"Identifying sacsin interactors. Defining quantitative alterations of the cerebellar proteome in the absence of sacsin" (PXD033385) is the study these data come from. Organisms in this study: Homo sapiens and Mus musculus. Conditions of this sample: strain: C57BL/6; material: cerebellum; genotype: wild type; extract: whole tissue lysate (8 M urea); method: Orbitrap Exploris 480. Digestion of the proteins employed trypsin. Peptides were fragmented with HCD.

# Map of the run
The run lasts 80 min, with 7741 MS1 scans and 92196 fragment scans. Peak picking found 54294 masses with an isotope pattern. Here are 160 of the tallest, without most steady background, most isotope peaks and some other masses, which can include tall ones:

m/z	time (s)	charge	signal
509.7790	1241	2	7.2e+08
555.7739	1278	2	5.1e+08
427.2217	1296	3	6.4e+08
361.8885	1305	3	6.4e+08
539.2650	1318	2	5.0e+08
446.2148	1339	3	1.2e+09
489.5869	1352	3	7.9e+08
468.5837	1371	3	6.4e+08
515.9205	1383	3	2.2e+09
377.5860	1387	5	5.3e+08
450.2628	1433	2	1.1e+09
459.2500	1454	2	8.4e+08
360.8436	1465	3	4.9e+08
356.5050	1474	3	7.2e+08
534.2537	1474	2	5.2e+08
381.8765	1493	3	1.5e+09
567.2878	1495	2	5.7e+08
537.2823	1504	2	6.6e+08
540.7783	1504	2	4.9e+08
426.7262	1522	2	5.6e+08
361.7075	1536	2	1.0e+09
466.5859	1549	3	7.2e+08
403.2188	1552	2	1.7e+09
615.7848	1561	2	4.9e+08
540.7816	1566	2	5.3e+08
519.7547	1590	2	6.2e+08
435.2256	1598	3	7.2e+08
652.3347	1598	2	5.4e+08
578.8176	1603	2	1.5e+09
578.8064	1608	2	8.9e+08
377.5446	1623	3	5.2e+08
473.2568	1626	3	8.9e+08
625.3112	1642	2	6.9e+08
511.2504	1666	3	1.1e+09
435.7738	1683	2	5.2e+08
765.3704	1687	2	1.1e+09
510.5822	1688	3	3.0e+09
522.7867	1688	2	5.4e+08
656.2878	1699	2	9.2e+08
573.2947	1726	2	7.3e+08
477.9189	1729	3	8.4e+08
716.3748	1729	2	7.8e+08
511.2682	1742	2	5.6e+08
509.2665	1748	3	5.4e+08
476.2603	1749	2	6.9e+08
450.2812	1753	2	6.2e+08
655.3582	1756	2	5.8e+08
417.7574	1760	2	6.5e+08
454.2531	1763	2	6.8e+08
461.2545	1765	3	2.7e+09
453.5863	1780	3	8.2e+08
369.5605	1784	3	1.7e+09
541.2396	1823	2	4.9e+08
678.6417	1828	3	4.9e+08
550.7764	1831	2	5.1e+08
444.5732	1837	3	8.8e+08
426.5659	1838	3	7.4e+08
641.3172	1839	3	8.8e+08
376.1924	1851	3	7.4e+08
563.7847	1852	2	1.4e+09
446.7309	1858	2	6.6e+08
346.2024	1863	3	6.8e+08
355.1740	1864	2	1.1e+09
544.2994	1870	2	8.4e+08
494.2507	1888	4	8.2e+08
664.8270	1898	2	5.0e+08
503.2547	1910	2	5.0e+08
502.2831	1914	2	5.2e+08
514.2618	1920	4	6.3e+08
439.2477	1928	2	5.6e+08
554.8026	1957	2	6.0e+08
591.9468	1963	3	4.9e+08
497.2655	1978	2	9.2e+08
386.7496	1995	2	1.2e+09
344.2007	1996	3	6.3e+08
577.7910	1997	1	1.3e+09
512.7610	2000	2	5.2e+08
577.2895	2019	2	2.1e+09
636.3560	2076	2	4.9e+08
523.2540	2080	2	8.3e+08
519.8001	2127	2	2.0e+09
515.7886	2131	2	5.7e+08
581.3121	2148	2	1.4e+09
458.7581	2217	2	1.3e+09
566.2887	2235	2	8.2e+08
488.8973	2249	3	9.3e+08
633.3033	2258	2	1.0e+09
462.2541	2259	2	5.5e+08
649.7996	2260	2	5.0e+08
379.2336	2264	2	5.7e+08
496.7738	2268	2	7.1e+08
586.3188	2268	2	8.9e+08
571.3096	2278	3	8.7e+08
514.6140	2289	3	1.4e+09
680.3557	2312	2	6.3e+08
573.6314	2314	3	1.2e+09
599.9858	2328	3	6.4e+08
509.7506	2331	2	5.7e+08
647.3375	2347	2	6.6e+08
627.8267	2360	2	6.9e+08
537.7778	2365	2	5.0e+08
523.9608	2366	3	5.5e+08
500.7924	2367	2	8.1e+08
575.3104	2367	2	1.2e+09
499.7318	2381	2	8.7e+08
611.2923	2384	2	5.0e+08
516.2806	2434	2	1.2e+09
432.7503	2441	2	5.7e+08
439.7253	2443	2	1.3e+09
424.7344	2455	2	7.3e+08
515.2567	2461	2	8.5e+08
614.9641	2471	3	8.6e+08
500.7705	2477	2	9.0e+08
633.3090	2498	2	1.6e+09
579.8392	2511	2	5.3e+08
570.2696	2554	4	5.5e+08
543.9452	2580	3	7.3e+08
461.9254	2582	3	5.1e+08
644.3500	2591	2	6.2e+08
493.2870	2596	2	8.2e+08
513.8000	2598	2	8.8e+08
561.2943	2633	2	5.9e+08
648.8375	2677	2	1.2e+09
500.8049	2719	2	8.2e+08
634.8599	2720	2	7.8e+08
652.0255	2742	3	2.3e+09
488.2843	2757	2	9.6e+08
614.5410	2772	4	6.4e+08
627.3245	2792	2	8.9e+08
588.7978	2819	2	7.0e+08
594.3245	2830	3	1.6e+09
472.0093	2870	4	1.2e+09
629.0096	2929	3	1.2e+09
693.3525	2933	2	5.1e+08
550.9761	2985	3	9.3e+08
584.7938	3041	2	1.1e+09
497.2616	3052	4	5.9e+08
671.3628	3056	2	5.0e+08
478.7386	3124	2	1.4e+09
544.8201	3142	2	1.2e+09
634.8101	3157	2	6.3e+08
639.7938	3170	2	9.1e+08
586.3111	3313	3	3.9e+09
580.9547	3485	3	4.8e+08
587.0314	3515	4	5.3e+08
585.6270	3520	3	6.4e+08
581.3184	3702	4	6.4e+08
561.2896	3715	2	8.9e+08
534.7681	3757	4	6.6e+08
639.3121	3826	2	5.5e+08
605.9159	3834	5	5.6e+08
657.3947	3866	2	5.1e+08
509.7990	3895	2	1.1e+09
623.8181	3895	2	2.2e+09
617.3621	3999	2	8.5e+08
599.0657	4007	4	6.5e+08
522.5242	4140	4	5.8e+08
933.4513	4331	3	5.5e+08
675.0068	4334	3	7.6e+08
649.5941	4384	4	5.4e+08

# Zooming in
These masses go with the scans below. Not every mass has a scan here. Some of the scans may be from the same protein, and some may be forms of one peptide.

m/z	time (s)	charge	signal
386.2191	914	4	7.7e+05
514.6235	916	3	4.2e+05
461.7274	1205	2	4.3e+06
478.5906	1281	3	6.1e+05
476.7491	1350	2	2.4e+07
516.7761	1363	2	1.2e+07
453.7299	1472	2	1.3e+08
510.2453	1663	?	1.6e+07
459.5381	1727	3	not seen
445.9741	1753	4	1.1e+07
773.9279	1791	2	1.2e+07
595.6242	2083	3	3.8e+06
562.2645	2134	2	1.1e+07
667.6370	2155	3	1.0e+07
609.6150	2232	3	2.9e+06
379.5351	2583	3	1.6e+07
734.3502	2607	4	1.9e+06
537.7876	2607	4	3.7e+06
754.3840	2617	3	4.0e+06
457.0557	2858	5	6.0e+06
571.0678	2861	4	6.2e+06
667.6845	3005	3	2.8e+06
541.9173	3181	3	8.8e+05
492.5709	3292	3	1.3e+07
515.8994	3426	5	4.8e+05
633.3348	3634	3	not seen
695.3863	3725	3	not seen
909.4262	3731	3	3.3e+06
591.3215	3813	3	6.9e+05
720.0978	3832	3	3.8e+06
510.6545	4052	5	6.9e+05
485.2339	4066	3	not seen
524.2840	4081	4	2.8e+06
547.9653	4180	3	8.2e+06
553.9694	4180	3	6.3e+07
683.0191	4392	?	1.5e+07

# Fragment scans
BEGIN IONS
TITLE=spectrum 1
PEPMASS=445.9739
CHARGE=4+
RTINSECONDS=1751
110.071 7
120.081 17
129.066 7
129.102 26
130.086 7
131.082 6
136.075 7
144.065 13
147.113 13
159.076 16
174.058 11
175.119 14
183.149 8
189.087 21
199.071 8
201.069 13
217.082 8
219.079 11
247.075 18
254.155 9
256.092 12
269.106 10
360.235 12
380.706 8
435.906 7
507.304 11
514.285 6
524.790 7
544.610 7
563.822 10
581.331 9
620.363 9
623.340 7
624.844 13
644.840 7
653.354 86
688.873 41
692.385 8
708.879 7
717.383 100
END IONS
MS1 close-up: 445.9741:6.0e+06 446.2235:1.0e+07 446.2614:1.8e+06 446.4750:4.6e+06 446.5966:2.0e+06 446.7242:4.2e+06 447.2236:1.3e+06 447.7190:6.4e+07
Best candidate: MDTGAGSIREAGGAFGKR
Estimated confidence: 99%
Protein: ATPase inhibitor, mitochondrial (Atp5if1, O35143)
Fragment matches: 175.12 (y1 +R); 360.24 (y3 +GK); 507.30 (y4 +F); 254.16 (y4^2+); 692.39 (y7 +GGA); 524.79 (y10^2+ +REA); 581.33 (y11^2+ +I); 624.84 (y12^2+ +S); 653.35 (y13^2+ +G); 435.91 (y13^3+); 688.87 (y14^2+ +A); 717.38 (y15^2+ +G); 247.08 (b2 +MD); 644.84 (y13-NH3^2+); 219.08 (a2); 129.07 (int. GA); 131.08 (int. TG-CO); 159.08 (int. TG); 189.09 (int. DT-CO); 199.07 (int. DT-H2O); 217.08 (int. DT); 120.08 (imm. F)

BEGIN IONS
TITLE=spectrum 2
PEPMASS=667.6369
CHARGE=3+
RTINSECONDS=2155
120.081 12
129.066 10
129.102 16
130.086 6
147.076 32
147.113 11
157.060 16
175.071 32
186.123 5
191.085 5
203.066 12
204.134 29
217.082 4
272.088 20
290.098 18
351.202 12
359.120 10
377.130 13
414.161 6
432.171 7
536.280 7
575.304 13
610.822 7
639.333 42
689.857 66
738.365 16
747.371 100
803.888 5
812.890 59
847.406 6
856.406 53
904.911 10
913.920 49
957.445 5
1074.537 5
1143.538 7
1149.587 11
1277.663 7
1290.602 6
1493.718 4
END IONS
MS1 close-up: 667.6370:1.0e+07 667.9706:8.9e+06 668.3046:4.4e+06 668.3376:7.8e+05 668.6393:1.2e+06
Best candidate: SSDSMDTGAGSIREAGGAFGK
Estimated confidence: 99%
Protein: ATPase inhibitor, mitochondrial (Atp5if1, O35143)
Fragment matches: 147.11 (y1 +K); 204.13 (y2 +G); 351.20 (y3 +F); 536.28 (y6 +GGA); 575.30 (y12^2+); 610.82 (y13^2+ +A); 1277.66 (y14 +G); 639.33 (y14^2+); 689.86 (y15^2+ +T); 747.37 (y16^2+ +D); 812.89 (y17^2+ +M); 856.41 (y18^2+ +S); 913.92 (y19^2+ +D); 957.45 (y20^2+ +S); 175.07 (b2 +SS); 290.10 (b3 +D); 377.13 (b4 +S); 129.10 (y1-H2O); 130.09 (y1-NH3); 186.12 (y2-H2O); 738.37 (y16-H2O^2+); 803.89 (y17-H2O^2+); 847.41 (y18-H2O^2+); 904.91 (y19-H2O^2+); 157.06 (b2-H2O); 272.09 (b3-H2O); 359.12 (b4-H2O); 147.08 (a2); 129.07 (int. GA); 203.07 (int. SD); 217.08 (int. DT); 120.08 (imm. F)

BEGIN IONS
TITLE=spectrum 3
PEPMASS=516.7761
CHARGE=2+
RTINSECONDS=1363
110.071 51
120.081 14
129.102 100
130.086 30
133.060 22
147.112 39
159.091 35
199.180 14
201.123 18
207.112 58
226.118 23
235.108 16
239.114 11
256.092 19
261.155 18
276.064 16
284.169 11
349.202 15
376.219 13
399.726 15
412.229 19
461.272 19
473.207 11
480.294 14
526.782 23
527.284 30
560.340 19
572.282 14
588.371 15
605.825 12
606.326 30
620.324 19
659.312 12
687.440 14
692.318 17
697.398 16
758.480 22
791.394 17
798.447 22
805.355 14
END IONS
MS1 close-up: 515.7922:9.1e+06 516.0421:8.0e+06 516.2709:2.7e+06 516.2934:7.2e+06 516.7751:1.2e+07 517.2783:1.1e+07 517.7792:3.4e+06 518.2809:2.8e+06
Best candidate: SFTHVSINK
Estimated confidence: 99%
Protein: Leucine-rich glioma-inactivated protein 1 (Lgi1, Q9JIA1)
Fragment matches: 147.11 (y1 +K); 261.16 (y2 +N); 461.27 (y4 +SI); 560.34 (y5 +V); 697.40 (y6 +H); 349.20 (y6^2+); 798.45 (y7 +T); 399.73 (y7^2+); 235.11 (b2 +SF); 572.28 (b5 +THV); 659.31 (b6 +S); 129.10 (y1-H2O); 130.09 (y1-NH3); 207.11 (a2); 201.12 (int. SI); 239.11 (int. TH); 110.07 (imm. H); 120.08 (imm. F)
Probably mixed in: DC[Carbamidomethyl]AVIVTQK [z=2] - 276.06 (b2); 376.22 (y3); 588.37 (y5); 687.44 (y6); 758.48 (y7)

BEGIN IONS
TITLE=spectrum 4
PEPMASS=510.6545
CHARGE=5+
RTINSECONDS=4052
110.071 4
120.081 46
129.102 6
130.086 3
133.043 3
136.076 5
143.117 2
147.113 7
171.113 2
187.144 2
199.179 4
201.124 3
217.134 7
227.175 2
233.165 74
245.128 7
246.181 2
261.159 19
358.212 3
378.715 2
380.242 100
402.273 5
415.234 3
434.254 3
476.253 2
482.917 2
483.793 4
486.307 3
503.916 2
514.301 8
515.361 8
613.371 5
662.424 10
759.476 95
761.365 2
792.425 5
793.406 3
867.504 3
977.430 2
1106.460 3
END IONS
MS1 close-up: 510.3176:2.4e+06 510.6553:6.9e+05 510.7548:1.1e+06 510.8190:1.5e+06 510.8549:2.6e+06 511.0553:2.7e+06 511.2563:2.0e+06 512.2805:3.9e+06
Best candidate: DGDGRISFEEFC[Carbamidomethyl]AVVGGLDIHKK
Estimated confidence: 60%
Protein: Calcineurin subunit B type 1 (Ppp3r1, Q63810), if the peptide is right
Fragment matches: 147.11 (y1 +K); 867.50 (y8); 434.25 (y8^2+); 483.79 (y9^2+ +V); 977.43 (b9); 129.10 (y1-H2O); 130.09 (y1-NH3); 110.07 (imm. H); 120.08 (imm. F); 133.04 (imm. C(cam))
Probably mixed in: FIPFIGVVK [z=2] - 246.18 (y2); 261.16 (b2); 358.21 (b3); 402.27 (y4); 662.42 (y6); 759.48 (y7)

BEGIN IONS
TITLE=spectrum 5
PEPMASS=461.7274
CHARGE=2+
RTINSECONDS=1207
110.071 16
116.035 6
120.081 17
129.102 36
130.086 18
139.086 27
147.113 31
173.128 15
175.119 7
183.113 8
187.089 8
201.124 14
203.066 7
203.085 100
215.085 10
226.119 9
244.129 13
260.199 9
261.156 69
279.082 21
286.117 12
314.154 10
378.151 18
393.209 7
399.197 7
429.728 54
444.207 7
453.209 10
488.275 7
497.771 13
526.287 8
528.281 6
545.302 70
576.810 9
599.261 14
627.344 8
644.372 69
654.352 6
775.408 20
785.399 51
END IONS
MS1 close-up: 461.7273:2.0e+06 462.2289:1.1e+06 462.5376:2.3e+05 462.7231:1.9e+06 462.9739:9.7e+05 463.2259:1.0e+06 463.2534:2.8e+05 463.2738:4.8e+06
Best candidate: M[Oxidation]MVGNNLK
Estimated confidence: 95%
Protein: Calcineurin subunit B type 1 (Ppp3r1, Q63810) (or a close relative)
Fragment matches: 147.11 (y1 +K); 260.20 (y2 +L); 545.30 (y5 +GNN); 644.37 (y6 +V); 775.41 (y7 +M); 279.08 (b2 +M[Oxidation]M); 378.15 (b3 +V); 129.10 (y1-H2O); 130.09 (y1-NH3); 528.28 (y5-NH3); 627.34 (y6-NH3); 215.09 (b2-CH4SO); 314.15 (b3-CH4SO); 599.26 (b6-CH4SO); 429.73 (precursor-CH4SO^2+); 453.21 (precursor-NH3^2+); 399.20 (int. GNNL)

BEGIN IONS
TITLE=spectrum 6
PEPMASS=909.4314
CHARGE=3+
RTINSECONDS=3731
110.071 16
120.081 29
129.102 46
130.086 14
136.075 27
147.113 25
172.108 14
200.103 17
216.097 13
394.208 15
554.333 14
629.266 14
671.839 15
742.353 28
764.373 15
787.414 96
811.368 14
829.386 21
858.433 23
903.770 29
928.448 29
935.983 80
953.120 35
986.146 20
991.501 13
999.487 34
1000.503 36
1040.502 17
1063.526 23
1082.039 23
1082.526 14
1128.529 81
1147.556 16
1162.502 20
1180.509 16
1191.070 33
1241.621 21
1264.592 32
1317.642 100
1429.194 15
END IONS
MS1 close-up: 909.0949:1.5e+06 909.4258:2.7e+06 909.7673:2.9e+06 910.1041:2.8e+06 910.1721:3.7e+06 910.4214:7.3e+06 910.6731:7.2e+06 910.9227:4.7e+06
Best candidate: [Gln->pyro-Glu]-QAFSM[Oxidation]YEPGSALKPFGGTPGDELATR
Estimated confidence: 60%
Protein: ARF GTPase-activating protein GIT1 (Git1, Q68FF6), if the peptide is right
Fragment matches: 858.43 (y8); 1317.64 (y13); 935.98 (y19^2+); 1000.50 (y20^2+ +E); 1082.04 (y21^2+ +Y); 999.49 (y10-NH3); 991.50 (y20-H2O^2+); 903.77 (precursor-NH3^3+); 216.10 (int. GSA); 120.08 (imm. F); 136.08 (imm. Y)

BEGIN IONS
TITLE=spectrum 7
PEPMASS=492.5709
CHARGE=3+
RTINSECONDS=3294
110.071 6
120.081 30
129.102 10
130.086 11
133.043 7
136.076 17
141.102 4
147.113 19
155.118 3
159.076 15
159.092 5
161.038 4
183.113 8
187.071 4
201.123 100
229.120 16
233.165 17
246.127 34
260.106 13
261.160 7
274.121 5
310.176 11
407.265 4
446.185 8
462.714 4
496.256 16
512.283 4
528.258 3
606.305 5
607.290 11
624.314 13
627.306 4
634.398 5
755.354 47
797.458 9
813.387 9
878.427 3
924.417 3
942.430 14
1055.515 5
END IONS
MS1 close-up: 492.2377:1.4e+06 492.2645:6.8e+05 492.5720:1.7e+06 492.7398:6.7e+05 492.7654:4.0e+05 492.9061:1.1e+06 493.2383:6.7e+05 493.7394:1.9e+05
Best candidate: C[Carbamidomethyl]IFLEWDHVEK
Estimated confidence: 99%
Protein: Leucine-rich glioma-inactivated protein 1 (Lgi1, Q9JIA1)
Fragment matches: 147.11 (y1 +K); 512.28 (y4 +HVE); 627.31 (y5 +D); 813.39 (y6 +W); 942.43 (y7 +E); 1055.52 (y8 +L); 528.26 (y8^2+); 274.12 (b2 +C[Carbamidomethyl]I); 129.10 (y1-H2O); 130.09 (y1-NH3); 924.42 (y7-H2O); 462.71 (y7-H2O^2+); 133.04 (a1); 246.13 (a2); 110.07 (imm. H); 120.08 (imm. F); 159.09 (imm. W)

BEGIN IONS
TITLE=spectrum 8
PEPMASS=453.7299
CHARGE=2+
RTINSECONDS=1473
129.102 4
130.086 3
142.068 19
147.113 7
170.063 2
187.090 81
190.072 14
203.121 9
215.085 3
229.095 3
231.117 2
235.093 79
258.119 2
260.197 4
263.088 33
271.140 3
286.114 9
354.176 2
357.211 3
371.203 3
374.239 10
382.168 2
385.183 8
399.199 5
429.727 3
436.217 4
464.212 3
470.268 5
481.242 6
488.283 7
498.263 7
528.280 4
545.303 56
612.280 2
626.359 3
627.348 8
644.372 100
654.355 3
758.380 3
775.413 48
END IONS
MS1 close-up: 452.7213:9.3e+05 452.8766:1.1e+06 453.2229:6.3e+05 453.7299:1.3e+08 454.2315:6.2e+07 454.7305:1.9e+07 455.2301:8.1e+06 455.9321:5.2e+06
Against scan 5, this peptide measures about 16.00 Da lighter. Shared peaks include scan 5's y1, y2, y5, y6 and y7. Shifted by that mass: that scan's b2 to 263.09.
Best candidate: MMVGNNLK
Estimated confidence: 99%
Protein: Calcineurin subunit B type 1 (Ppp3r1, Q63810) (or a close relative)
Fragment matches: 147.11 (y1 +K); 260.20 (y2 +L); 374.24 (y3 +N); 488.28 (y4 +N); 545.30 (y5 +G); 644.37 (y6 +V); 775.41 (y7 +M); 263.09 (b2 +MM); 129.10 (y1-H2O); 130.09 (y1-NH3); 357.21 (y3-NH3); 470.27 (y4-H2O); 528.28 (y5-NH3); 627.35 (y6-NH3); 758.38 (y7-NH3); 235.09 (a2); 203.12 (int. MV-CO); 229.10 (int. NN); 231.12 (int. MV); 271.14 (int. VGN); 286.11 (int. GNN); 385.18 (int. VGNN); 399.20 (int. GNNL)

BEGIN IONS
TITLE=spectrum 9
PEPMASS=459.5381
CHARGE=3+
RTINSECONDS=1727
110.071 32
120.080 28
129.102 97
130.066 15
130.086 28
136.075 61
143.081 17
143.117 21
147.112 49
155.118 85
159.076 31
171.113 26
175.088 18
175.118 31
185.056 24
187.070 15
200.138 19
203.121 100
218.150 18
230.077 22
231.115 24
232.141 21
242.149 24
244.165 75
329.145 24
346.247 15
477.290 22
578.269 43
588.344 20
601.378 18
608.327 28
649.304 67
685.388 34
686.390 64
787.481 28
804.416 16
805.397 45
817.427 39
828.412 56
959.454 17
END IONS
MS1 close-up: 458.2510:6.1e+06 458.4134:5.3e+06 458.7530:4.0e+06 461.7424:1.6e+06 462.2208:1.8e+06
Best candidate: DNSTMGYMMAKK
Estimated confidence: 98%
Protein: Heat shock protein HSP 90-beta (Hsp90ab1, P11499) (or a close relative)
Fragment matches: 147.11 (y1 +K); 346.25 (y3 +AK); 477.29 (y4 +M); 608.33 (y5 +M); 828.41 (y7 +GY); 959.45 (y8 +M); 230.08 (b2 +DN); 129.10 (y1-H2O); 130.09 (y1-NH3); 136.08 (imm. Y)

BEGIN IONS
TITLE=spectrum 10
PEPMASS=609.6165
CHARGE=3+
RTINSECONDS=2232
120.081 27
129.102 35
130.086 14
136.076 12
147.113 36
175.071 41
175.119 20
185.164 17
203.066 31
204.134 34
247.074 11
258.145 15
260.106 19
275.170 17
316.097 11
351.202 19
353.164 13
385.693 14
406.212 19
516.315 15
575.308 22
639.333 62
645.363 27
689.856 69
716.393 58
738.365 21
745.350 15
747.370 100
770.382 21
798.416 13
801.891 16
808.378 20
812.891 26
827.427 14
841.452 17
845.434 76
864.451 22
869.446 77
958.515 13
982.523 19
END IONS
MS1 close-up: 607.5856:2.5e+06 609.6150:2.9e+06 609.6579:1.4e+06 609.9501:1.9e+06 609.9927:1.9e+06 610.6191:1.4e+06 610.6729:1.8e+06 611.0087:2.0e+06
Relative to scan 2, this peptide measures about 174.06 Da lighter. Shared peaks include scan 2's y1, y2, y3, y12^2+, y14^2+, y15^2+, y16^2+ and y17^2+. Moved by the same mass: that scan's b4 to 203.07 (b2 here).
Best candidate: DSMDTGAGSIREAGGAFGK
Estimated confidence: 90%
Protein: ATPase inhibitor, mitochondrial (Atp5if1, O35143)
Fragment matches: 147.11 (y1 +K); 204.13 (y2 +G); 351.20 (y3 +F); 575.31 (y12^2+); 639.33 (y14^2+ +GA); 689.86 (y15^2+ +T); 747.37 (y16^2+ +D); 812.89 (y17^2+ +M); 203.07 (b2 +DS); 129.10 (y1-H2O); 130.09 (y1-NH3); 738.37 (y16-H2O^2+); 316.10 (b3-H2O); 175.07 (a2); 247.07 (int. MD); 258.15 (int. GSI); 120.08 (imm. F)

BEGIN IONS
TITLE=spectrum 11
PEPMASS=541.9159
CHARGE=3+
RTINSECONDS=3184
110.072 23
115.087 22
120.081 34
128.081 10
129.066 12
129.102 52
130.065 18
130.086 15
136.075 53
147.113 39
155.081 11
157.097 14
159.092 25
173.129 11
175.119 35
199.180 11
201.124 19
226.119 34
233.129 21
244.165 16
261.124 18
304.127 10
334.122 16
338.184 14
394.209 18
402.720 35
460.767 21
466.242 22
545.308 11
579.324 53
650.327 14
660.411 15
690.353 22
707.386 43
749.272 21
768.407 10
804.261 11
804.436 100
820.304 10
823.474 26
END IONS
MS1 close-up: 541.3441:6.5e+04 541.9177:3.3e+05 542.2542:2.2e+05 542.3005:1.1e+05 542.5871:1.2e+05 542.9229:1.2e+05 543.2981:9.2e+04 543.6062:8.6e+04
Best candidate: WM[Oxidation]DWNAPQIQYR
Estimated confidence: 99%
Protein: Neural cell adhesion molecule L1 (L1cam, P11627)
Fragment matches: 175.12 (y1 +R); 338.18 (y2 +Y); 466.24 (y3 +Q); 579.32 (y4 +I); 707.39 (y5 +Q); 804.44 (y6 +P); 402.72 (y6^2+); 334.12 (b2 +WM[Oxidation]); 749.27 (b5 +DWN); 820.30 (b6 +A); 690.35 (y5-NH3); 394.21 (y6-NH3^2+); 226.12 (int. PQ); 136.08 (imm. Y); 159.09 (imm. W)

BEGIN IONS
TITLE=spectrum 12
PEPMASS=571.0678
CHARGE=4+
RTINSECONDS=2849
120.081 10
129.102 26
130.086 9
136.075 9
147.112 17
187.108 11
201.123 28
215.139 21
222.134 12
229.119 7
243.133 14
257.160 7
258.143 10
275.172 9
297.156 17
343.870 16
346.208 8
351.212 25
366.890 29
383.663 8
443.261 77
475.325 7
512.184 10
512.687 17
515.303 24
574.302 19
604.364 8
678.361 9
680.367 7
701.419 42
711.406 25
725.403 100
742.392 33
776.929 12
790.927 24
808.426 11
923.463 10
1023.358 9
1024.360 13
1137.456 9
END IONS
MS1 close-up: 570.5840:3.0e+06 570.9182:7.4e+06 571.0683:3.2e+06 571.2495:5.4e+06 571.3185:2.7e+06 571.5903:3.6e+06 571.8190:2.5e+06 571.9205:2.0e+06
Best candidate: VYFRLPRPPPPEMPESLKK
Estimated confidence: 90%
Protein: Solute carrier family 25 member 3 (Slc25a3, Q8VEM8)
Fragment matches: 147.11 (y1 +K); 475.33 (y4 +SLK); 604.36 (y5 +E); 701.42 (y6 +P); 351.21 (y6^2+); 515.30 (b8^2+); 343.87 (b8^3+); 725.40 (b12^2+); 790.93 (b13^2+ +M); 129.10 (y1-H2O); 130.09 (y1-NH3); 120.08 (imm. F); 136.08 (imm. Y)

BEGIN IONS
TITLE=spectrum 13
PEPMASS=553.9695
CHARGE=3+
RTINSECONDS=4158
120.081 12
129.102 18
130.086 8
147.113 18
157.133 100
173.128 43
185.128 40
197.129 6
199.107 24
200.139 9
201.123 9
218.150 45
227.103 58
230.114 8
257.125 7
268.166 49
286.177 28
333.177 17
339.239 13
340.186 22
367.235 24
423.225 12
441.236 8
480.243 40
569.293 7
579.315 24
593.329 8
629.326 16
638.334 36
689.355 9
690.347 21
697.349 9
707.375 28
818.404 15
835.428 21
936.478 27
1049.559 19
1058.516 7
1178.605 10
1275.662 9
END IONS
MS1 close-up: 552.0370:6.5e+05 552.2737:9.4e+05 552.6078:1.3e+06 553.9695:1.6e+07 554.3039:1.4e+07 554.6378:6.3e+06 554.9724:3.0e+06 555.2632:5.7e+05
Best candidate: ALTVPELTQQVFDAK
Estimated confidence: 99%
Protein: Tubulin beta-5 chain (Tubb5, P99024)
Fragment matches: 147.11 (y1 +K); 218.15 (y2 +A); 333.18 (y3 +D); 480.24 (y4 +F); 579.32 (y5 +V); 707.38 (y6 +Q); 835.43 (y7 +Q); 936.48 (y8 +T); 1049.56 (y9 +L); 1178.61 (y10 +E); 1275.66 (y11 +P); 638.33 (y11^2+); 185.13 (b2 +AL); 286.18 (b3 +T); 129.10 (y1-H2O); 130.09 (y1-NH3); 200.14 (y2-H2O); 201.12 (y2-NH3); 689.36 (y6-H2O); 690.35 (y6-NH3); 818.40 (y7-NH3); 629.33 (y11-H2O^2+); 268.17 (b3-H2O); 367.24 (b4-H2O); 593.33 (b6-H2O); 157.13 (a2); 197.13 (int. VP); 199.11 (int. PE-CO); 227.10 (int. PE); 230.11 (int. TQ); 257.13 (int. QQ); 340.19 (int. PEL); 441.24 (int. PELT); 569.29 (int. PELTQ); 697.35 (int. PELTQQ); 120.08 (imm. F)

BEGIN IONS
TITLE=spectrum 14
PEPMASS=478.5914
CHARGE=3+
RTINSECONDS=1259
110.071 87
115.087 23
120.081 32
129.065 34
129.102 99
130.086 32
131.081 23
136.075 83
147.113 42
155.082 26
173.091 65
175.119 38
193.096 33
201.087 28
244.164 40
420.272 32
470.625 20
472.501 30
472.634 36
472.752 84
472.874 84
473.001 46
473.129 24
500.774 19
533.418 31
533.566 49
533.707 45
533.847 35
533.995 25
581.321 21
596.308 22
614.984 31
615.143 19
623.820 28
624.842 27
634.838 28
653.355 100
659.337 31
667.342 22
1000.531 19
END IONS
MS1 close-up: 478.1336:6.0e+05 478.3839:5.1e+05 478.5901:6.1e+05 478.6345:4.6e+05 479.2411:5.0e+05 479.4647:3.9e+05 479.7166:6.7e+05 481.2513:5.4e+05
Against scan 1, this peptide measures about 347.11 Da lighter. Shared peaks include that scan's y1, y11^2+, y12^2+ and y13^2+.
Best candidate: GAGSIREAGGAFGKR
Estimated confidence: 90%
Protein: ATPase inhibitor, mitochondrial (Atp5if1, O35143)
Fragment matches: 175.12 (y1 +R); 581.32 (y11^2+); 624.84 (y12^2+ +S); 653.36 (y13^2+ +G); 129.07 (b2 +GA); 120.08 (imm. F)

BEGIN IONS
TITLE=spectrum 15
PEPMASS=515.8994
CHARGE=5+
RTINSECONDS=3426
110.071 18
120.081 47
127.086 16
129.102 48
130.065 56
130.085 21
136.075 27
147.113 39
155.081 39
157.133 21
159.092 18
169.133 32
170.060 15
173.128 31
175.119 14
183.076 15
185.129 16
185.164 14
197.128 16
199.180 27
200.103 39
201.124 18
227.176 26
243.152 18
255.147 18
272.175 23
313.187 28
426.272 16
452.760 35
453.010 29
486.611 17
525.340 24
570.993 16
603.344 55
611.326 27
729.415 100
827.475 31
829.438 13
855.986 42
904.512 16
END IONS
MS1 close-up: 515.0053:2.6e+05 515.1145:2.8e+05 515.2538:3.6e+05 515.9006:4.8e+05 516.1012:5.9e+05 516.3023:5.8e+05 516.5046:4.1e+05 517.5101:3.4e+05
Best candidate: AQLLVVGSPGPVPHLELSDRHLLK
Estimated confidence: 90%
Protein: Neural cell adhesion molecule L1 (L1cam, P11627)
Fragment matches: 147.11 (y1 +K); 729.42 (y12^2+); 486.61 (y12^3+); 827.48 (y14^2+ +PV); 855.99 (y15^2+ +G); 570.99 (y15^3+); 904.51 (y16^2+ +P); 603.34 (y16^3+); 200.10 (b2 +AQ); 313.19 (b3 +L); 426.27 (b4 +L); 525.34 (b5 +V); 129.10 (y1-H2O); 130.09 (y1-NH3); 183.08 (b2-NH3); 127.09 (int. PG-CO); 155.08 (int. PG); 169.13 (int. PV-CO); 173.13 (int. LS-CO); 197.13 (int. PV); 199.18 (int. LL-CO); 201.12 (int. LS); 227.18 (int. LL); 110.07 (imm. H)

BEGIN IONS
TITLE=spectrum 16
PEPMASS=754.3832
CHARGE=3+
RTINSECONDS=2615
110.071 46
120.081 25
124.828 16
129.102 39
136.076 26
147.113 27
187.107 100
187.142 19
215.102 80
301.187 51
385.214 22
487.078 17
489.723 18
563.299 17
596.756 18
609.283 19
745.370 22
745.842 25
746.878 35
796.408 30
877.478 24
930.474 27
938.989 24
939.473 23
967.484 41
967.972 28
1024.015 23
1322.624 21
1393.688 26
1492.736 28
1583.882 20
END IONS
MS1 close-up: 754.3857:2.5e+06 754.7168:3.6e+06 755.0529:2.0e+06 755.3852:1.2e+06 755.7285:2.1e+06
Best candidate: DVLGPSTVVANSDEPQHLTPGK
Estimated confidence: 99%
Protein: Oxysterol-binding protein-related protein 8 (Osbpl8, B9EJ86)
Fragment matches: 147.11 (y1 +K); 301.19 (y3 +PG); 877.48 (y8); 1322.62 (y12); 1393.69 (y13 +A); 1492.74 (y14 +V); 746.88 (y14^2+); 796.41 (y15^2+ +V); 938.99 (y18^2+ +PST); 967.48 (y19^2+ +G); 1024.02 (y20^2+ +L); 215.10 (b2 +DV); 385.21 (b4 +LG); 930.47 (b18^2+); 129.10 (y1-H2O); 187.11 (a2); 110.07 (imm. H)

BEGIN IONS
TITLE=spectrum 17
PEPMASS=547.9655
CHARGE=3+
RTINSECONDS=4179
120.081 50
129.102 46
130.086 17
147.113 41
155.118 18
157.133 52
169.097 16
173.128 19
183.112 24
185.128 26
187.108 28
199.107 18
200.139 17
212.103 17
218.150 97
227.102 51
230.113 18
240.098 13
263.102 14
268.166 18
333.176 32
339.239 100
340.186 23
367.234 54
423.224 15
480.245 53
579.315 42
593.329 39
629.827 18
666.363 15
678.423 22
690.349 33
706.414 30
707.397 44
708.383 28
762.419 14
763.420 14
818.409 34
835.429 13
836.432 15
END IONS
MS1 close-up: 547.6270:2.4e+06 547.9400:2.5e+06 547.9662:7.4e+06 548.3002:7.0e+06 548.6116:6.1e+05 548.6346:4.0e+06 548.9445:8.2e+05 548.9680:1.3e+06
Best candidate: no peptide assigned

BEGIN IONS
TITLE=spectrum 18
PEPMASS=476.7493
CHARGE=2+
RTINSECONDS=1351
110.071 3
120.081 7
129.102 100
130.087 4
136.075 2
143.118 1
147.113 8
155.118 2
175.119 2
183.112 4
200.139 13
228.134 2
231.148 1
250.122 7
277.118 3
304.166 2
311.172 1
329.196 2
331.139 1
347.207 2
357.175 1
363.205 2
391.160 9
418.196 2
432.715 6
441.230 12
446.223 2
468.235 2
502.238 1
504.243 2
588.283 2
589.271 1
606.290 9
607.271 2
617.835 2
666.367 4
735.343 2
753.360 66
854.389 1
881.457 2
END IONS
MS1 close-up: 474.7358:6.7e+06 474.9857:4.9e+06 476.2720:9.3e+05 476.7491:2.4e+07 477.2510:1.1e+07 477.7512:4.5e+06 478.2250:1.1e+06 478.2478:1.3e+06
Best candidate: AKFENLCK
Estimated confidence: 99%
Protein: Heat shock protein HSP 90-beta (Hsp90ab1, P11499) (or a close relative)
Fragment matches: 147.11 (y1 +K); 250.12 (y2 +C); 363.21 (y3 +L); 606.29 (y5 +EN); 753.36 (y6 +F); 881.46 (y7 +K); 441.23 (y7^2+); 200.14 (b2 +AK); 347.21 (b3 +F); 129.10 (y1-H2O); 130.09 (y1-NH3); 588.28 (y5-H2O); 735.34 (y6-H2O); 432.72 (y7-NH3^2+); 183.11 (b2-NH3); 329.20 (b3-H2O); 468.24 (precursor-NH3^2+); 228.13 (int. NL); 277.12 (int. FE); 357.18 (int. ENL); 391.16 (int. FEN); 504.24 (int. FENL); 120.08 (imm. F)

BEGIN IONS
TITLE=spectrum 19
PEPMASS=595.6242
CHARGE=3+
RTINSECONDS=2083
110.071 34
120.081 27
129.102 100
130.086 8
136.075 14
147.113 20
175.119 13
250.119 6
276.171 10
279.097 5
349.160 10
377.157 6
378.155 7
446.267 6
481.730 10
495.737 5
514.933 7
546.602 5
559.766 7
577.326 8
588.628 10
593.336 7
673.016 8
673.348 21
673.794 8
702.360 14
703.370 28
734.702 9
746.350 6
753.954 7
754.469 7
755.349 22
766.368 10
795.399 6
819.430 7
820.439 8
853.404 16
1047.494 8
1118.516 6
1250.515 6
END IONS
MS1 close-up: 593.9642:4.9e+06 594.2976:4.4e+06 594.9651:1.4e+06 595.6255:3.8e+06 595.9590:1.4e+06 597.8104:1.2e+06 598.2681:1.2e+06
Best candidate: FKYDIAGHSGDGYNIK
Estimated confidence: 90%
Protein: von Willebrand factor A domain-containing protein 8 (Vwa8, Q8CC88)
Fragment matches: 147.11 (y1 +K); 766.37 (y7); 853.40 (y8 +S); 495.74 (y9^2+ +H); 1047.49 (y10 +G); 1118.52 (y11 +A); 559.77 (y11^2+); 755.35 (y14^2+ +YDI); 546.60 (y15^3+ +K); 276.17 (b2 +FK); 795.40 (b7); 129.10 (y1-H2O); 130.09 (y1-NH3); 746.35 (y14-H2O^2+); 110.07 (imm. H); 120.08 (imm. F); 136.08 (imm. Y)

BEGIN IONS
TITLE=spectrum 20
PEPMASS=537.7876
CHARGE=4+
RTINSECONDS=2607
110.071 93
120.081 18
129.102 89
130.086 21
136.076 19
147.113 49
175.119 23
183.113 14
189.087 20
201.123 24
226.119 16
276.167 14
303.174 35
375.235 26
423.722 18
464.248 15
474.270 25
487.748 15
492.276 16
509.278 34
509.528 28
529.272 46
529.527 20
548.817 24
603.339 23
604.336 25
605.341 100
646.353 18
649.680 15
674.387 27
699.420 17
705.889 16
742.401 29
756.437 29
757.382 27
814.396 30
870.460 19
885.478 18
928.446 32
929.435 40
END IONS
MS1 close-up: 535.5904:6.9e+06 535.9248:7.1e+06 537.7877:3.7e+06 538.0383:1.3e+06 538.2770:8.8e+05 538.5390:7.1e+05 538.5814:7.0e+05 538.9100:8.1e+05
Best candidate: NPETRPSAAQLLQHPFVSR
Estimated confidence: 90%
Protein: Serine/threonine-protein kinase 10 (Stk10, O55098)
Fragment matches: 175.12 (y1 +R); 605.34 (y5); 303.17 (y5^2+); 742.40 (y6 +H); 870.46 (y7 +Q); 492.28 (y8^2+ +L); 548.82 (y9^2+ +L); 603.34 (y16^3+); 646.35 (y17^3+ +E); 509.28 (y18^4+ +P); 604.34 (y10-NH3^2+); 110.07 (imm. H); 120.08 (imm. F); 509.53 (y18^4+ iso1)

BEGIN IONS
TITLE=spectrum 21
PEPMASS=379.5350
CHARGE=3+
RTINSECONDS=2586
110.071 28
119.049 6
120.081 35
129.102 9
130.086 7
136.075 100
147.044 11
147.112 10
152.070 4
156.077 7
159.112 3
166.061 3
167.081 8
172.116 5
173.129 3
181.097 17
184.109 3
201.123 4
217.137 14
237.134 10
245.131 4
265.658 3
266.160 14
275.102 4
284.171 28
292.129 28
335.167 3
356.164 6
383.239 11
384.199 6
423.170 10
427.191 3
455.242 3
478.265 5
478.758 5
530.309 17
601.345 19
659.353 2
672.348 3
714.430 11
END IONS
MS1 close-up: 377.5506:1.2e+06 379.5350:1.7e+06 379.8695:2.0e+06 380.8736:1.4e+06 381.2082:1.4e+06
Best candidate: YQMLAFVHK
Estimated confidence: 99%
Protein: ARF GTPase-activating protein GIT1 (Git1, Q68FF6)
Fragment matches: 147.11 (y1 +K); 284.17 (y2 +H); 383.24 (y3 +V); 530.31 (y4 +F); 265.66 (y4^2+); 601.35 (y5 +A); 714.43 (y6 +L); 292.13 (b2 +YQ); 423.17 (b3 +M); 129.10 (y1-H2O); 130.09 (y1-NH3); 266.16 (y2-H2O); 478.76 (y8-NH3^2+); 275.10 (b2-NH3); 217.14 (int. ML-CO); 237.13 (int. VH); 245.13 (int. ML); 455.24 (int. AFVH); 110.07 (imm. H); 120.08 (imm. F); 136.08 (imm. Y)

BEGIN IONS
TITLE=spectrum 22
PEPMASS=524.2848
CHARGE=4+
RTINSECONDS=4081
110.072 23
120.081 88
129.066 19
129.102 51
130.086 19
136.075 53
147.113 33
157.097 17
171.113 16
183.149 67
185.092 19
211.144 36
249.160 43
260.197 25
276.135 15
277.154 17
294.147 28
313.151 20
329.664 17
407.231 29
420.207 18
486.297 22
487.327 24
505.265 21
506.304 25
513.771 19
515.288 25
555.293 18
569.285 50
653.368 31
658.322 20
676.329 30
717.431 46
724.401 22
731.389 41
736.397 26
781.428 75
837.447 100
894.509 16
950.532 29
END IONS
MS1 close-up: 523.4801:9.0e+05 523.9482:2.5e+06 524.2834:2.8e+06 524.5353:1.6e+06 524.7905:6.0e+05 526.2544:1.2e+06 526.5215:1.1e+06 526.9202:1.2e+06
Best candidate: TPFQVEHVAQLLTGSPELK
Estimated confidence: 90%
Protein: m7GpppX diphosphatase (Dcps, Q9DAR7)
Fragment matches: 147.11 (y1 +K); 260.20 (y2 +L); 486.30 (y4 +PE); 731.39 (y7 +TGS); 420.21 (b7^2+); 505.27 (b9^2+ +VA); 569.29 (b10^2+ +Q); 129.10 (y1-H2O); 130.09 (y1-NH3); 555.29 (b5-H2O); 171.11 (a2); 110.07 (imm. H); 120.08 (imm. F)
Probably mixed in: LYSPSQIGAFVLM[Oxidation]K [z=3] - 277.15 (b2); 294.15 (y2); 407.23 (y3); 506.30 (y4); 653.37 (y5); 676.33 (b6); 724.40 (y6); 781.43 (y7); 894.51 (y8)

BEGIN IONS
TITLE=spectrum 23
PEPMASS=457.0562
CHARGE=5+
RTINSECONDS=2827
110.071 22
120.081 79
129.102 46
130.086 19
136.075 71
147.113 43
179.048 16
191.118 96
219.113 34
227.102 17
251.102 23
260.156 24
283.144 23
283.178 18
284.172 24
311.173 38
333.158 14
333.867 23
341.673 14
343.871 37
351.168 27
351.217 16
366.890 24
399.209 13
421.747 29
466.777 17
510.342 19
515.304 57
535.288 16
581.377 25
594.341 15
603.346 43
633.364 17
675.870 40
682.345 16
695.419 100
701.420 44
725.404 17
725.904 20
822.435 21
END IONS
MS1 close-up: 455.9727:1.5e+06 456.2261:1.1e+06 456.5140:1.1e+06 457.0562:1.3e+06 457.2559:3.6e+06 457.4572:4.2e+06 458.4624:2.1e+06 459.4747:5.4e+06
Same neutral mass as scan 12, at another charge and at about the same time. The peaks in common include that scan's b8^2+, b8^3+, b12^2+, y1, y6 and y6^2+.
Best candidate: VYFRLPRPPPPEMPESLKK
Estimated confidence: 90%
Protein: Solute carrier family 25 member 3 (Slc25a3, Q8VEM8)
Fragment matches: 147.11 (y1 +K); 701.42 (y6); 351.22 (y6^2+); 466.78 (b7^2+); 515.30 (b8^2+ +P); 343.87 (b8^3+); 725.40 (b12^2+); 129.10 (y1-H2O); 130.09 (y1-NH3); 603.35 (b10-H2O^2+); 120.08 (imm. F); 136.08 (imm. Y); 725.90 (b12^2+ iso1)

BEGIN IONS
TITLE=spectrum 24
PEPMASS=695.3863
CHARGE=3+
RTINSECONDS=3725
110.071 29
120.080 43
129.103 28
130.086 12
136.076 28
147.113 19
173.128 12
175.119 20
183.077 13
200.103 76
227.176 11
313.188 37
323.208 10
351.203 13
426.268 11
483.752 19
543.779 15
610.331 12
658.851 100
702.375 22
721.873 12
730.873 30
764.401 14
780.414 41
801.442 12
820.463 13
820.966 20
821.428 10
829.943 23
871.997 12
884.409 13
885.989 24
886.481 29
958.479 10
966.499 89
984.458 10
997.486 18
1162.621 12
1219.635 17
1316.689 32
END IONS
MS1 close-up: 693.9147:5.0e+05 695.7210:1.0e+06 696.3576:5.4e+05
Compared with scan 15, this peptide measures about 491.32 Da lighter. The peaks in common include that scan's b2, b3 and b4. Moved by the same mass, divided by the ion's charge: scan 15's y12^2+ to 483.75 (y8^2+ here), y15^2+ to 610.33 (y11^2+ here), y16^2+ to 658.85 (y12^2+ here).
Best candidate: AQLLVVGSPGPVPHLELSDR
Estimated confidence: 99%
Protein: Neural cell adhesion molecule L1 (L1cam, P11627)
Fragment matches: 175.12 (y1 +R); 966.50 (y8); 483.75 (y8^2+); 1162.62 (y10 +PV); 1219.64 (y11 +G); 610.33 (y11^2+); 1316.69 (y12 +P); 658.85 (y12^2+); 702.38 (y13^2+ +S); 730.87 (y14^2+ +G); 780.41 (y15^2+ +V); 829.94 (y16^2+ +V); 886.48 (y17^2+ +L); 200.10 (b2 +AQ); 313.19 (b3 +L); 426.27 (b4 +L); 721.87 (y14-H2O^2+); 821.43 (y16-NH3^2+); 183.08 (b2-NH3); 227.18 (int. LL); 351.20 (int. PGPV); 110.07 (imm. H)

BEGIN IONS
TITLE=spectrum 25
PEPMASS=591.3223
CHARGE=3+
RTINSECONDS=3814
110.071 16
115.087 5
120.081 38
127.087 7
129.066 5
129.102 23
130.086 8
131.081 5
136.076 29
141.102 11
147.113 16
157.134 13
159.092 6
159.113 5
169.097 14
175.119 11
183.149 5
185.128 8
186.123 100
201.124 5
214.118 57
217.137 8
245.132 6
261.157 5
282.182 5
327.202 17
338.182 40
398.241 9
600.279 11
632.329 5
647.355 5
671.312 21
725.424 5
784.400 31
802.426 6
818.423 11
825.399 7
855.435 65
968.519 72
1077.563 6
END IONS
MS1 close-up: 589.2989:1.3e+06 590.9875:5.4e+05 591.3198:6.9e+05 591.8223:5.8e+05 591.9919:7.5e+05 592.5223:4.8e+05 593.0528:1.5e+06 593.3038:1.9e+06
Best candidate: unknown

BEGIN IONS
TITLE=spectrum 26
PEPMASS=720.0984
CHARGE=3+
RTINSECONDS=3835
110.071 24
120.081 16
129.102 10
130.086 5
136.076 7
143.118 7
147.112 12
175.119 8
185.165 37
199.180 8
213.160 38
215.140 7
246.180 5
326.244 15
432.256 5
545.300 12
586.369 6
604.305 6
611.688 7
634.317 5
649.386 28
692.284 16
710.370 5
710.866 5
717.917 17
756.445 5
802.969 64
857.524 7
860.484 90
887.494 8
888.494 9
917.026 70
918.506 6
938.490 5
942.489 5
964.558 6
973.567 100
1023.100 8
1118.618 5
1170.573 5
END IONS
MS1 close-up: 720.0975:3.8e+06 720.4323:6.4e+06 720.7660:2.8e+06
Best candidate: LVLLDGIHRVNAGTLAVLQR
Estimated confidence: 99%
Protein: von Willebrand factor A domain-containing protein 8 (Vwa8, Q8CC88)
Fragment matches: 175.12 (y1 +R); 586.37 (y5); 857.52 (y8 +GTL); 649.39 (y12^2+); 717.92 (y13^2+ +H); 802.97 (y15^2+ +GI); 860.48 (y16^2+ +D); 917.03 (y17^2+ +L); 611.69 (y17^3+); 973.57 (y18^2+ +L); 1023.10 (y19^2+ +V); 213.16 (b2 +LV); 326.24 (b3 +L); 964.56 (y18-H2O^2+); 185.17 (a2); 215.14 (int. TL); 110.07 (imm. H)

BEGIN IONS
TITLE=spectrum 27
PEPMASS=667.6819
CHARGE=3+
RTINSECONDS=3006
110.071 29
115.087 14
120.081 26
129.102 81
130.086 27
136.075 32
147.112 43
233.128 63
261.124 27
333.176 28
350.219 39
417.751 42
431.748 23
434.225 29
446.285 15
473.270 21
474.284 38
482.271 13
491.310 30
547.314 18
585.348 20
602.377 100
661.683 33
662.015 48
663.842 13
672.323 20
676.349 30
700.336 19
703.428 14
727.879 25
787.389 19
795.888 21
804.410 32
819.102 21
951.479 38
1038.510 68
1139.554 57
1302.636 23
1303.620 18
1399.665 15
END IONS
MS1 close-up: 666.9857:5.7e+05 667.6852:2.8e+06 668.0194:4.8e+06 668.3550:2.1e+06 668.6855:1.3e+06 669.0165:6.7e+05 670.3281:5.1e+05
Best candidate: RFGLKPYTSFQELTGEK
Estimated confidence: 90%
Protein: Prostaglandin G/H synthase 1 (Ptgs1, P22437)
Fragment matches: 147.11 (y1 +K); 333.18 (y3 +GE); 434.23 (y4 +T); 547.31 (y5 +L); 676.35 (y6 +E); 804.41 (y7 +Q); 951.48 (y8 +F); 1038.51 (y9 +S); 1139.55 (y10 +T); 1302.64 (y11 +Y); 1399.67 (y12 +P); 700.34 (y12^2+); 474.28 (b4); 602.38 (b5 +K); 350.22 (b6^2+ +P); 431.75 (b7^2+ +Y); 482.27 (b8^2+ +T); 727.88 (b12^2+); 129.10 (y1-H2O); 130.09 (y1-NH3); 787.39 (y7-NH3); 585.35 (b5-NH3); 473.27 (b8-H2O^2+); 446.29 (a4); 661.68 (precursor-H2O^3+); 662.02 (precursor-NH3^3+); 233.13 (int. PY-CO); 261.12 (int. PY); 120.08 (imm. F); 136.08 (imm. Y)

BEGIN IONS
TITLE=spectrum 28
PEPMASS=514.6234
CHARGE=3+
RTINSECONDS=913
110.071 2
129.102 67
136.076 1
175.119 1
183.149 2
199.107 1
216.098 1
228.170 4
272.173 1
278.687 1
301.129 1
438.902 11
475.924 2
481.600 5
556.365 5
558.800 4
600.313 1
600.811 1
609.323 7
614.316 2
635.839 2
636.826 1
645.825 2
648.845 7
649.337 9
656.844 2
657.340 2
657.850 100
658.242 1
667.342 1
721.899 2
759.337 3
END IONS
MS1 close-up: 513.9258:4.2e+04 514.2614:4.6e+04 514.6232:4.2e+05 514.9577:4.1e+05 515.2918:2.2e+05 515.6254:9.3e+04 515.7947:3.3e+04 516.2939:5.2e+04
Best candidate: VKPTNSMIDRKPR
Estimated confidence: 99%
Protein: Neural cell adhesion molecule L1 (L1cam, P11627)
Fragment matches: 175.12 (y1 +R); 272.17 (y2 +P); 556.37 (y4 +RK); 278.69 (y4^2+); 558.80 (y9^2+); 609.32 (y10^2+ +T); 657.85 (y11^2+ +P); 438.90 (y11^3+); 721.90 (y12^2+ +K); 481.60 (y12^3+); 228.17 (b2 +VK); 600.31 (y10-H2O^2+); 600.81 (y10-NH3^2+); 648.85 (y11-H2O^2+); 649.34 (y11-NH3^2+); 199.11 (int. PT); 216.10 (int. TN)

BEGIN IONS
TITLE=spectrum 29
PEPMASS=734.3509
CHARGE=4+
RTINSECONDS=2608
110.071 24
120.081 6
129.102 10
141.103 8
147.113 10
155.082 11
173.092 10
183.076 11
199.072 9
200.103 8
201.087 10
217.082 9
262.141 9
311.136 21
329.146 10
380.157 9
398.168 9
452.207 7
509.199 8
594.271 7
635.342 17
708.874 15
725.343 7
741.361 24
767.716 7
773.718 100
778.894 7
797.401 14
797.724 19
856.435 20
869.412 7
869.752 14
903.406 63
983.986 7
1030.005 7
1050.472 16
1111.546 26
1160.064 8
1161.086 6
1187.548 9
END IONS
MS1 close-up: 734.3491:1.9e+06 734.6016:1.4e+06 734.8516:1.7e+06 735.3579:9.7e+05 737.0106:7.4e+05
Best candidate: EAQSEAPPSAPDRANLLHFPSAQEEDK
Estimated confidence: 90%
Protein: TP53-binding protein 1 (Tp53bp1, P70399)
Fragment matches: 147.11 (y1 +K); 262.14 (y2 +D); 903.41 (y8); 452.21 (y8^2+); 1050.47 (y9 +F); 594.27 (y10^2+ +H); 983.99 (y17^2+); 1111.55 (y20^2+ +PSA); 741.36 (y20^3+); 1160.06 (y21^2+ +P); 773.72 (y21^3+); 797.40 (y22^3+ +A); 201.09 (b2 +EA); 329.15 (b3 +Q); 129.10 (y1-H2O); 183.08 (b2-H2O); 311.14 (b3-H2O); 398.17 (b4-H2O); 173.09 (a2); 199.07 (int. SE-H2O); 200.10 (int. AQ); 217.08 (int. SE); 110.07 (imm. H); 120.08 (imm. F)

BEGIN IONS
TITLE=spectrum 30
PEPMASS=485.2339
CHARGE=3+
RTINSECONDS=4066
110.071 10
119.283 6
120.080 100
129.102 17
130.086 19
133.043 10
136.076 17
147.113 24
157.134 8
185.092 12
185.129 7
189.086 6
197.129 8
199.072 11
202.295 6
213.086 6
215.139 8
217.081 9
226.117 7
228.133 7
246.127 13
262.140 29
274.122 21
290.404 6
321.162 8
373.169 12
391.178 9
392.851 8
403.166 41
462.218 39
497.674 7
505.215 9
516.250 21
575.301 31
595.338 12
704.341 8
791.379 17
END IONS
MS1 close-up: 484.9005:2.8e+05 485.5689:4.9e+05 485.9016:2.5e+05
Best candidate: C[Carbamidomethyl]LELFSELAEDK
Estimated confidence: 99%
Protein: Heat shock protein HSP 90-beta (Hsp90ab1, P11499)
Fragment matches: 147.11 (y1 +K); 262.14 (y2 +D); 391.18 (y3 +E); 462.22 (y4 +A); 575.30 (y5 +L); 704.34 (y6 +E); 791.38 (y7 +S); 274.12 (b2 +C[Carbamidomethyl]L); 403.17 (b3 +E); 516.25 (b4 +L); 129.10 (y1-H2O); 130.09 (y1-NH3); 373.17 (y3-H2O); 133.04 (a1); 246.13 (a2); 157.13 (int. LA-CO); 185.13 (int. LA); 189.09 (int. SE-CO); 199.07 (int. SE-H2O); 217.08 (int. SE); 120.08 (imm. F)

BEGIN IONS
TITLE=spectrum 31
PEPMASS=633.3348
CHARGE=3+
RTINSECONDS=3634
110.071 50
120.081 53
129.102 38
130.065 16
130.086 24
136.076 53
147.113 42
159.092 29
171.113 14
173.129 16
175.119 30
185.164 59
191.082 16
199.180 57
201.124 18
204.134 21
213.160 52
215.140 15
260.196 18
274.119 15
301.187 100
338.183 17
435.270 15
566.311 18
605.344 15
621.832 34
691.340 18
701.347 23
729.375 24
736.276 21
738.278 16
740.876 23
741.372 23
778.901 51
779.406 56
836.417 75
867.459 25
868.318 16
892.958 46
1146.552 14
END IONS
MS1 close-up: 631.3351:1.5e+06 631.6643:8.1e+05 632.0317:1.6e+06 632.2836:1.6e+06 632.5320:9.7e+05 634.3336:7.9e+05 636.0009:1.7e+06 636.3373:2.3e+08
Best candidate: ILDWQPRENPFQNLK
Estimated confidence: 90%
Protein: TP53-binding protein 1 (Tp53bp1, P70399)
Fragment matches: 147.11 (y1 +K); 260.20 (y2 +L); 621.83 (y10^2+); 778.90 (y12^2+ +WQ); 836.42 (y13^2+ +D); 892.96 (y14^2+ +L); 129.10 (y1-H2O); 130.09 (y1-NH3); 199.18 (a2); 741.37 (int. PRENPF); 120.08 (imm. F); 159.09 (imm. W); 779.41 (y12^2+ iso1)
Probably mixed in: M[Oxidation]RDMGEMVTQGQTDAQYMFLR [z=4] - 175.12 (y1); 435.27 (y3); 566.31 (y4); 729.38 (y5); 736.28 (b6)

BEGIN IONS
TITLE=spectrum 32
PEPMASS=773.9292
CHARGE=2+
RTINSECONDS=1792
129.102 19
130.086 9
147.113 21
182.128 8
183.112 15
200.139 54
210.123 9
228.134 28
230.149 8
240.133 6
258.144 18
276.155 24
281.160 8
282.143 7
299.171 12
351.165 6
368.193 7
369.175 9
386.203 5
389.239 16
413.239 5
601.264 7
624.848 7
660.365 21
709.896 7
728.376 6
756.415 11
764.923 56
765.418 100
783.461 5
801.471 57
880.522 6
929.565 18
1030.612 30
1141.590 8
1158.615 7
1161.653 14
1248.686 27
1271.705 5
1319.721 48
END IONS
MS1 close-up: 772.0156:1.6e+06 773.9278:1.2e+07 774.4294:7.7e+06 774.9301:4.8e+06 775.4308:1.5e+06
Best candidate: QVASMTKPTTIIEK
Estimated confidence: 99%
Protein: Fatty acid-binding protein, heart (Fabp3, P11404)
Fragment matches: 147.11 (y1 +K); 276.16 (y2 +E); 389.24 (y3 +I); 801.47 (y7); 929.57 (y8 +K); 1030.61 (y9 +T); 1161.65 (y10 +M); 1248.69 (y11 +S); 624.85 (y11^2+); 1319.72 (y12 +A); 660.37 (y12^2+); 709.90 (y13^2+ +V); 228.13 (b2 +QV); 299.17 (b3 +A); 386.20 (b4 +S); 1158.62 (b11); 1271.71 (b12 +I); 129.10 (y1-H2O); 130.09 (y1-NH3); 258.14 (y2-H2O); 783.46 (y7-H2O); 210.12 (b2-H2O); 281.16 (b3-H2O); 282.14 (b3-NH3); 368.19 (b4-H2O); 369.18 (b4-NH3); 601.26 (b6-NH3); 728.38 (b7-H2O); 1141.59 (b11-NH3); 200.14 (a2); 764.92 (precursor-H2O^2+); 765.42 (precursor-NH3^2+); 230.15 (int. TK); 413.24 (int. PTTI)

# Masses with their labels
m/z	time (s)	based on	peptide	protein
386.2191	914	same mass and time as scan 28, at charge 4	VKPTNSMIDRKPR	L1cam
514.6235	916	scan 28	VKPTNSMIDRKPR	L1cam
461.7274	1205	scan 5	M[Oxidation]MVGNNLK	Ppp3r1 (or a close relative)
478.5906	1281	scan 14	GAGSIREAGGAFGKR	Atp5if1
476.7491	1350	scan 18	AKFENLCK	Hsp90ab1 (or a close relative)
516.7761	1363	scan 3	SFTHVSINK	Lgi1
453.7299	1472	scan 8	MMVGNNLK	Ppp3r1 (or a close relative)
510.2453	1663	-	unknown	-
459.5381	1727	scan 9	DNSTMGYMMAKK	Hsp90ab1 (or a close relative)
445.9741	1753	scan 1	MDTGAGSIREAGGAFGKR	Atp5if1
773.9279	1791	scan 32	QVASMTKPTTIIEK	Fabp3
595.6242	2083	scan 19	FKYDIAGHSGDGYNIK	Vwa8
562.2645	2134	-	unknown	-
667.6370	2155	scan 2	SSDSMDTGAGSIREAGGAFGK	Atp5if1
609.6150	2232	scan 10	DSMDTGAGSIREAGGAFGK	Atp5if1
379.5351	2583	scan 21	YQMLAFVHK	Git1
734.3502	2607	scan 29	EAQSEAPPSAPDRANLLHFPSAQEEDK	Tp53bp1
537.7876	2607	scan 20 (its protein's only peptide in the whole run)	NPETRPSAAQLLQHPFVSR	Stk10 (rests on one peptide)
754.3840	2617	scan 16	DVLGPSTVVANSDEPQHLTPGK	Osbpl8
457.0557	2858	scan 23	VYFRLPRPPPPEMPESLKK	Slc25a3
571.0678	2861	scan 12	VYFRLPRPPPPEMPESLKK	Slc25a3
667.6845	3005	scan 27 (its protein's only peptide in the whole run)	RFGLKPYTSFQELTGEK	Ptgs1 (rests on one peptide)
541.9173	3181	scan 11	WM[Oxidation]DWNAPQIQYR	L1cam
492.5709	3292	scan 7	C[Carbamidomethyl]IFLEWDHVEK	Lgi1
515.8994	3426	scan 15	AQLLVVGSPGPVPHLELSDRHLLK	L1cam
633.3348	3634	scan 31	ILDWQPRENPFQNLK	Tp53bp1
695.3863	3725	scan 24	AQLLVVGSPGPVPHLELSDR	L1cam
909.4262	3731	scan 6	[Gln->pyro-Glu]-QAFSM[Oxidation]YEPGSALKPFGGTPGDELATR (uncertain)	Git1, if the peptide is right
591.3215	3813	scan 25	unknown	-
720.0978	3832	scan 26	LVLLDGIHRVNAGTLAVLQR	Vwa8
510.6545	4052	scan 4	DGDGRISFEEFC[Carbamidomethyl]AVVGGLDIHKK (uncertain)	Ppp3r1, if the peptide is right
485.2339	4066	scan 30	C[Carbamidomethyl]LELFSELAEDK	Hsp90ab1
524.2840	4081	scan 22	TPFQVEHVAQLLTGSPELK	Dcps
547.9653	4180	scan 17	unknown	-
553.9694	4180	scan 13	ALTVPELTQQVFDAK	Tubb5
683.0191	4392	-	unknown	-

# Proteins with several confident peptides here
- Scans 1, 2, 10 and 14: 4 peptides of ATPase inhibitor, mitochondrial (Atp5if1, O35143). These scans cover residues 29-50 of its 106 residues.
- Scans 3 and 7: 2 peptides of Leucine-rich glioma-inactivated protein 1 (Lgi1, Q9JIA1). These scans cover residues 260-270 and 524-532 of its 557 residues.
- Scans 9, 18 and 30: 3 peptides of Heat shock protein HSP 90-beta (Hsp90ab1, P11499). These scans cover residues 412-423, 558-565 and 613-624 of its 724 residues. 2 of the peptides could also come from a close relative.
- Scans 11, 15, 24 and 28: 4 peptides of Neural cell adhesion molecule L1 (L1cam, P11627). These scans cover residues 228-240, 603-626 and 739-750 of its 1260 residues.
- Scans 19 and 26: 2 peptides of von Willebrand factor A domain-containing protein 8 (Vwa8, Q8CC88). These scans cover residues 509-528 and 1756-1771 of its 1905 residues.
- Scans 29 and 31: 2 peptides of TP53-binding protein 1 (Tp53bp1, P70399). These scans cover residues 1037-1063 and 1856-1870 of its 1969 residues.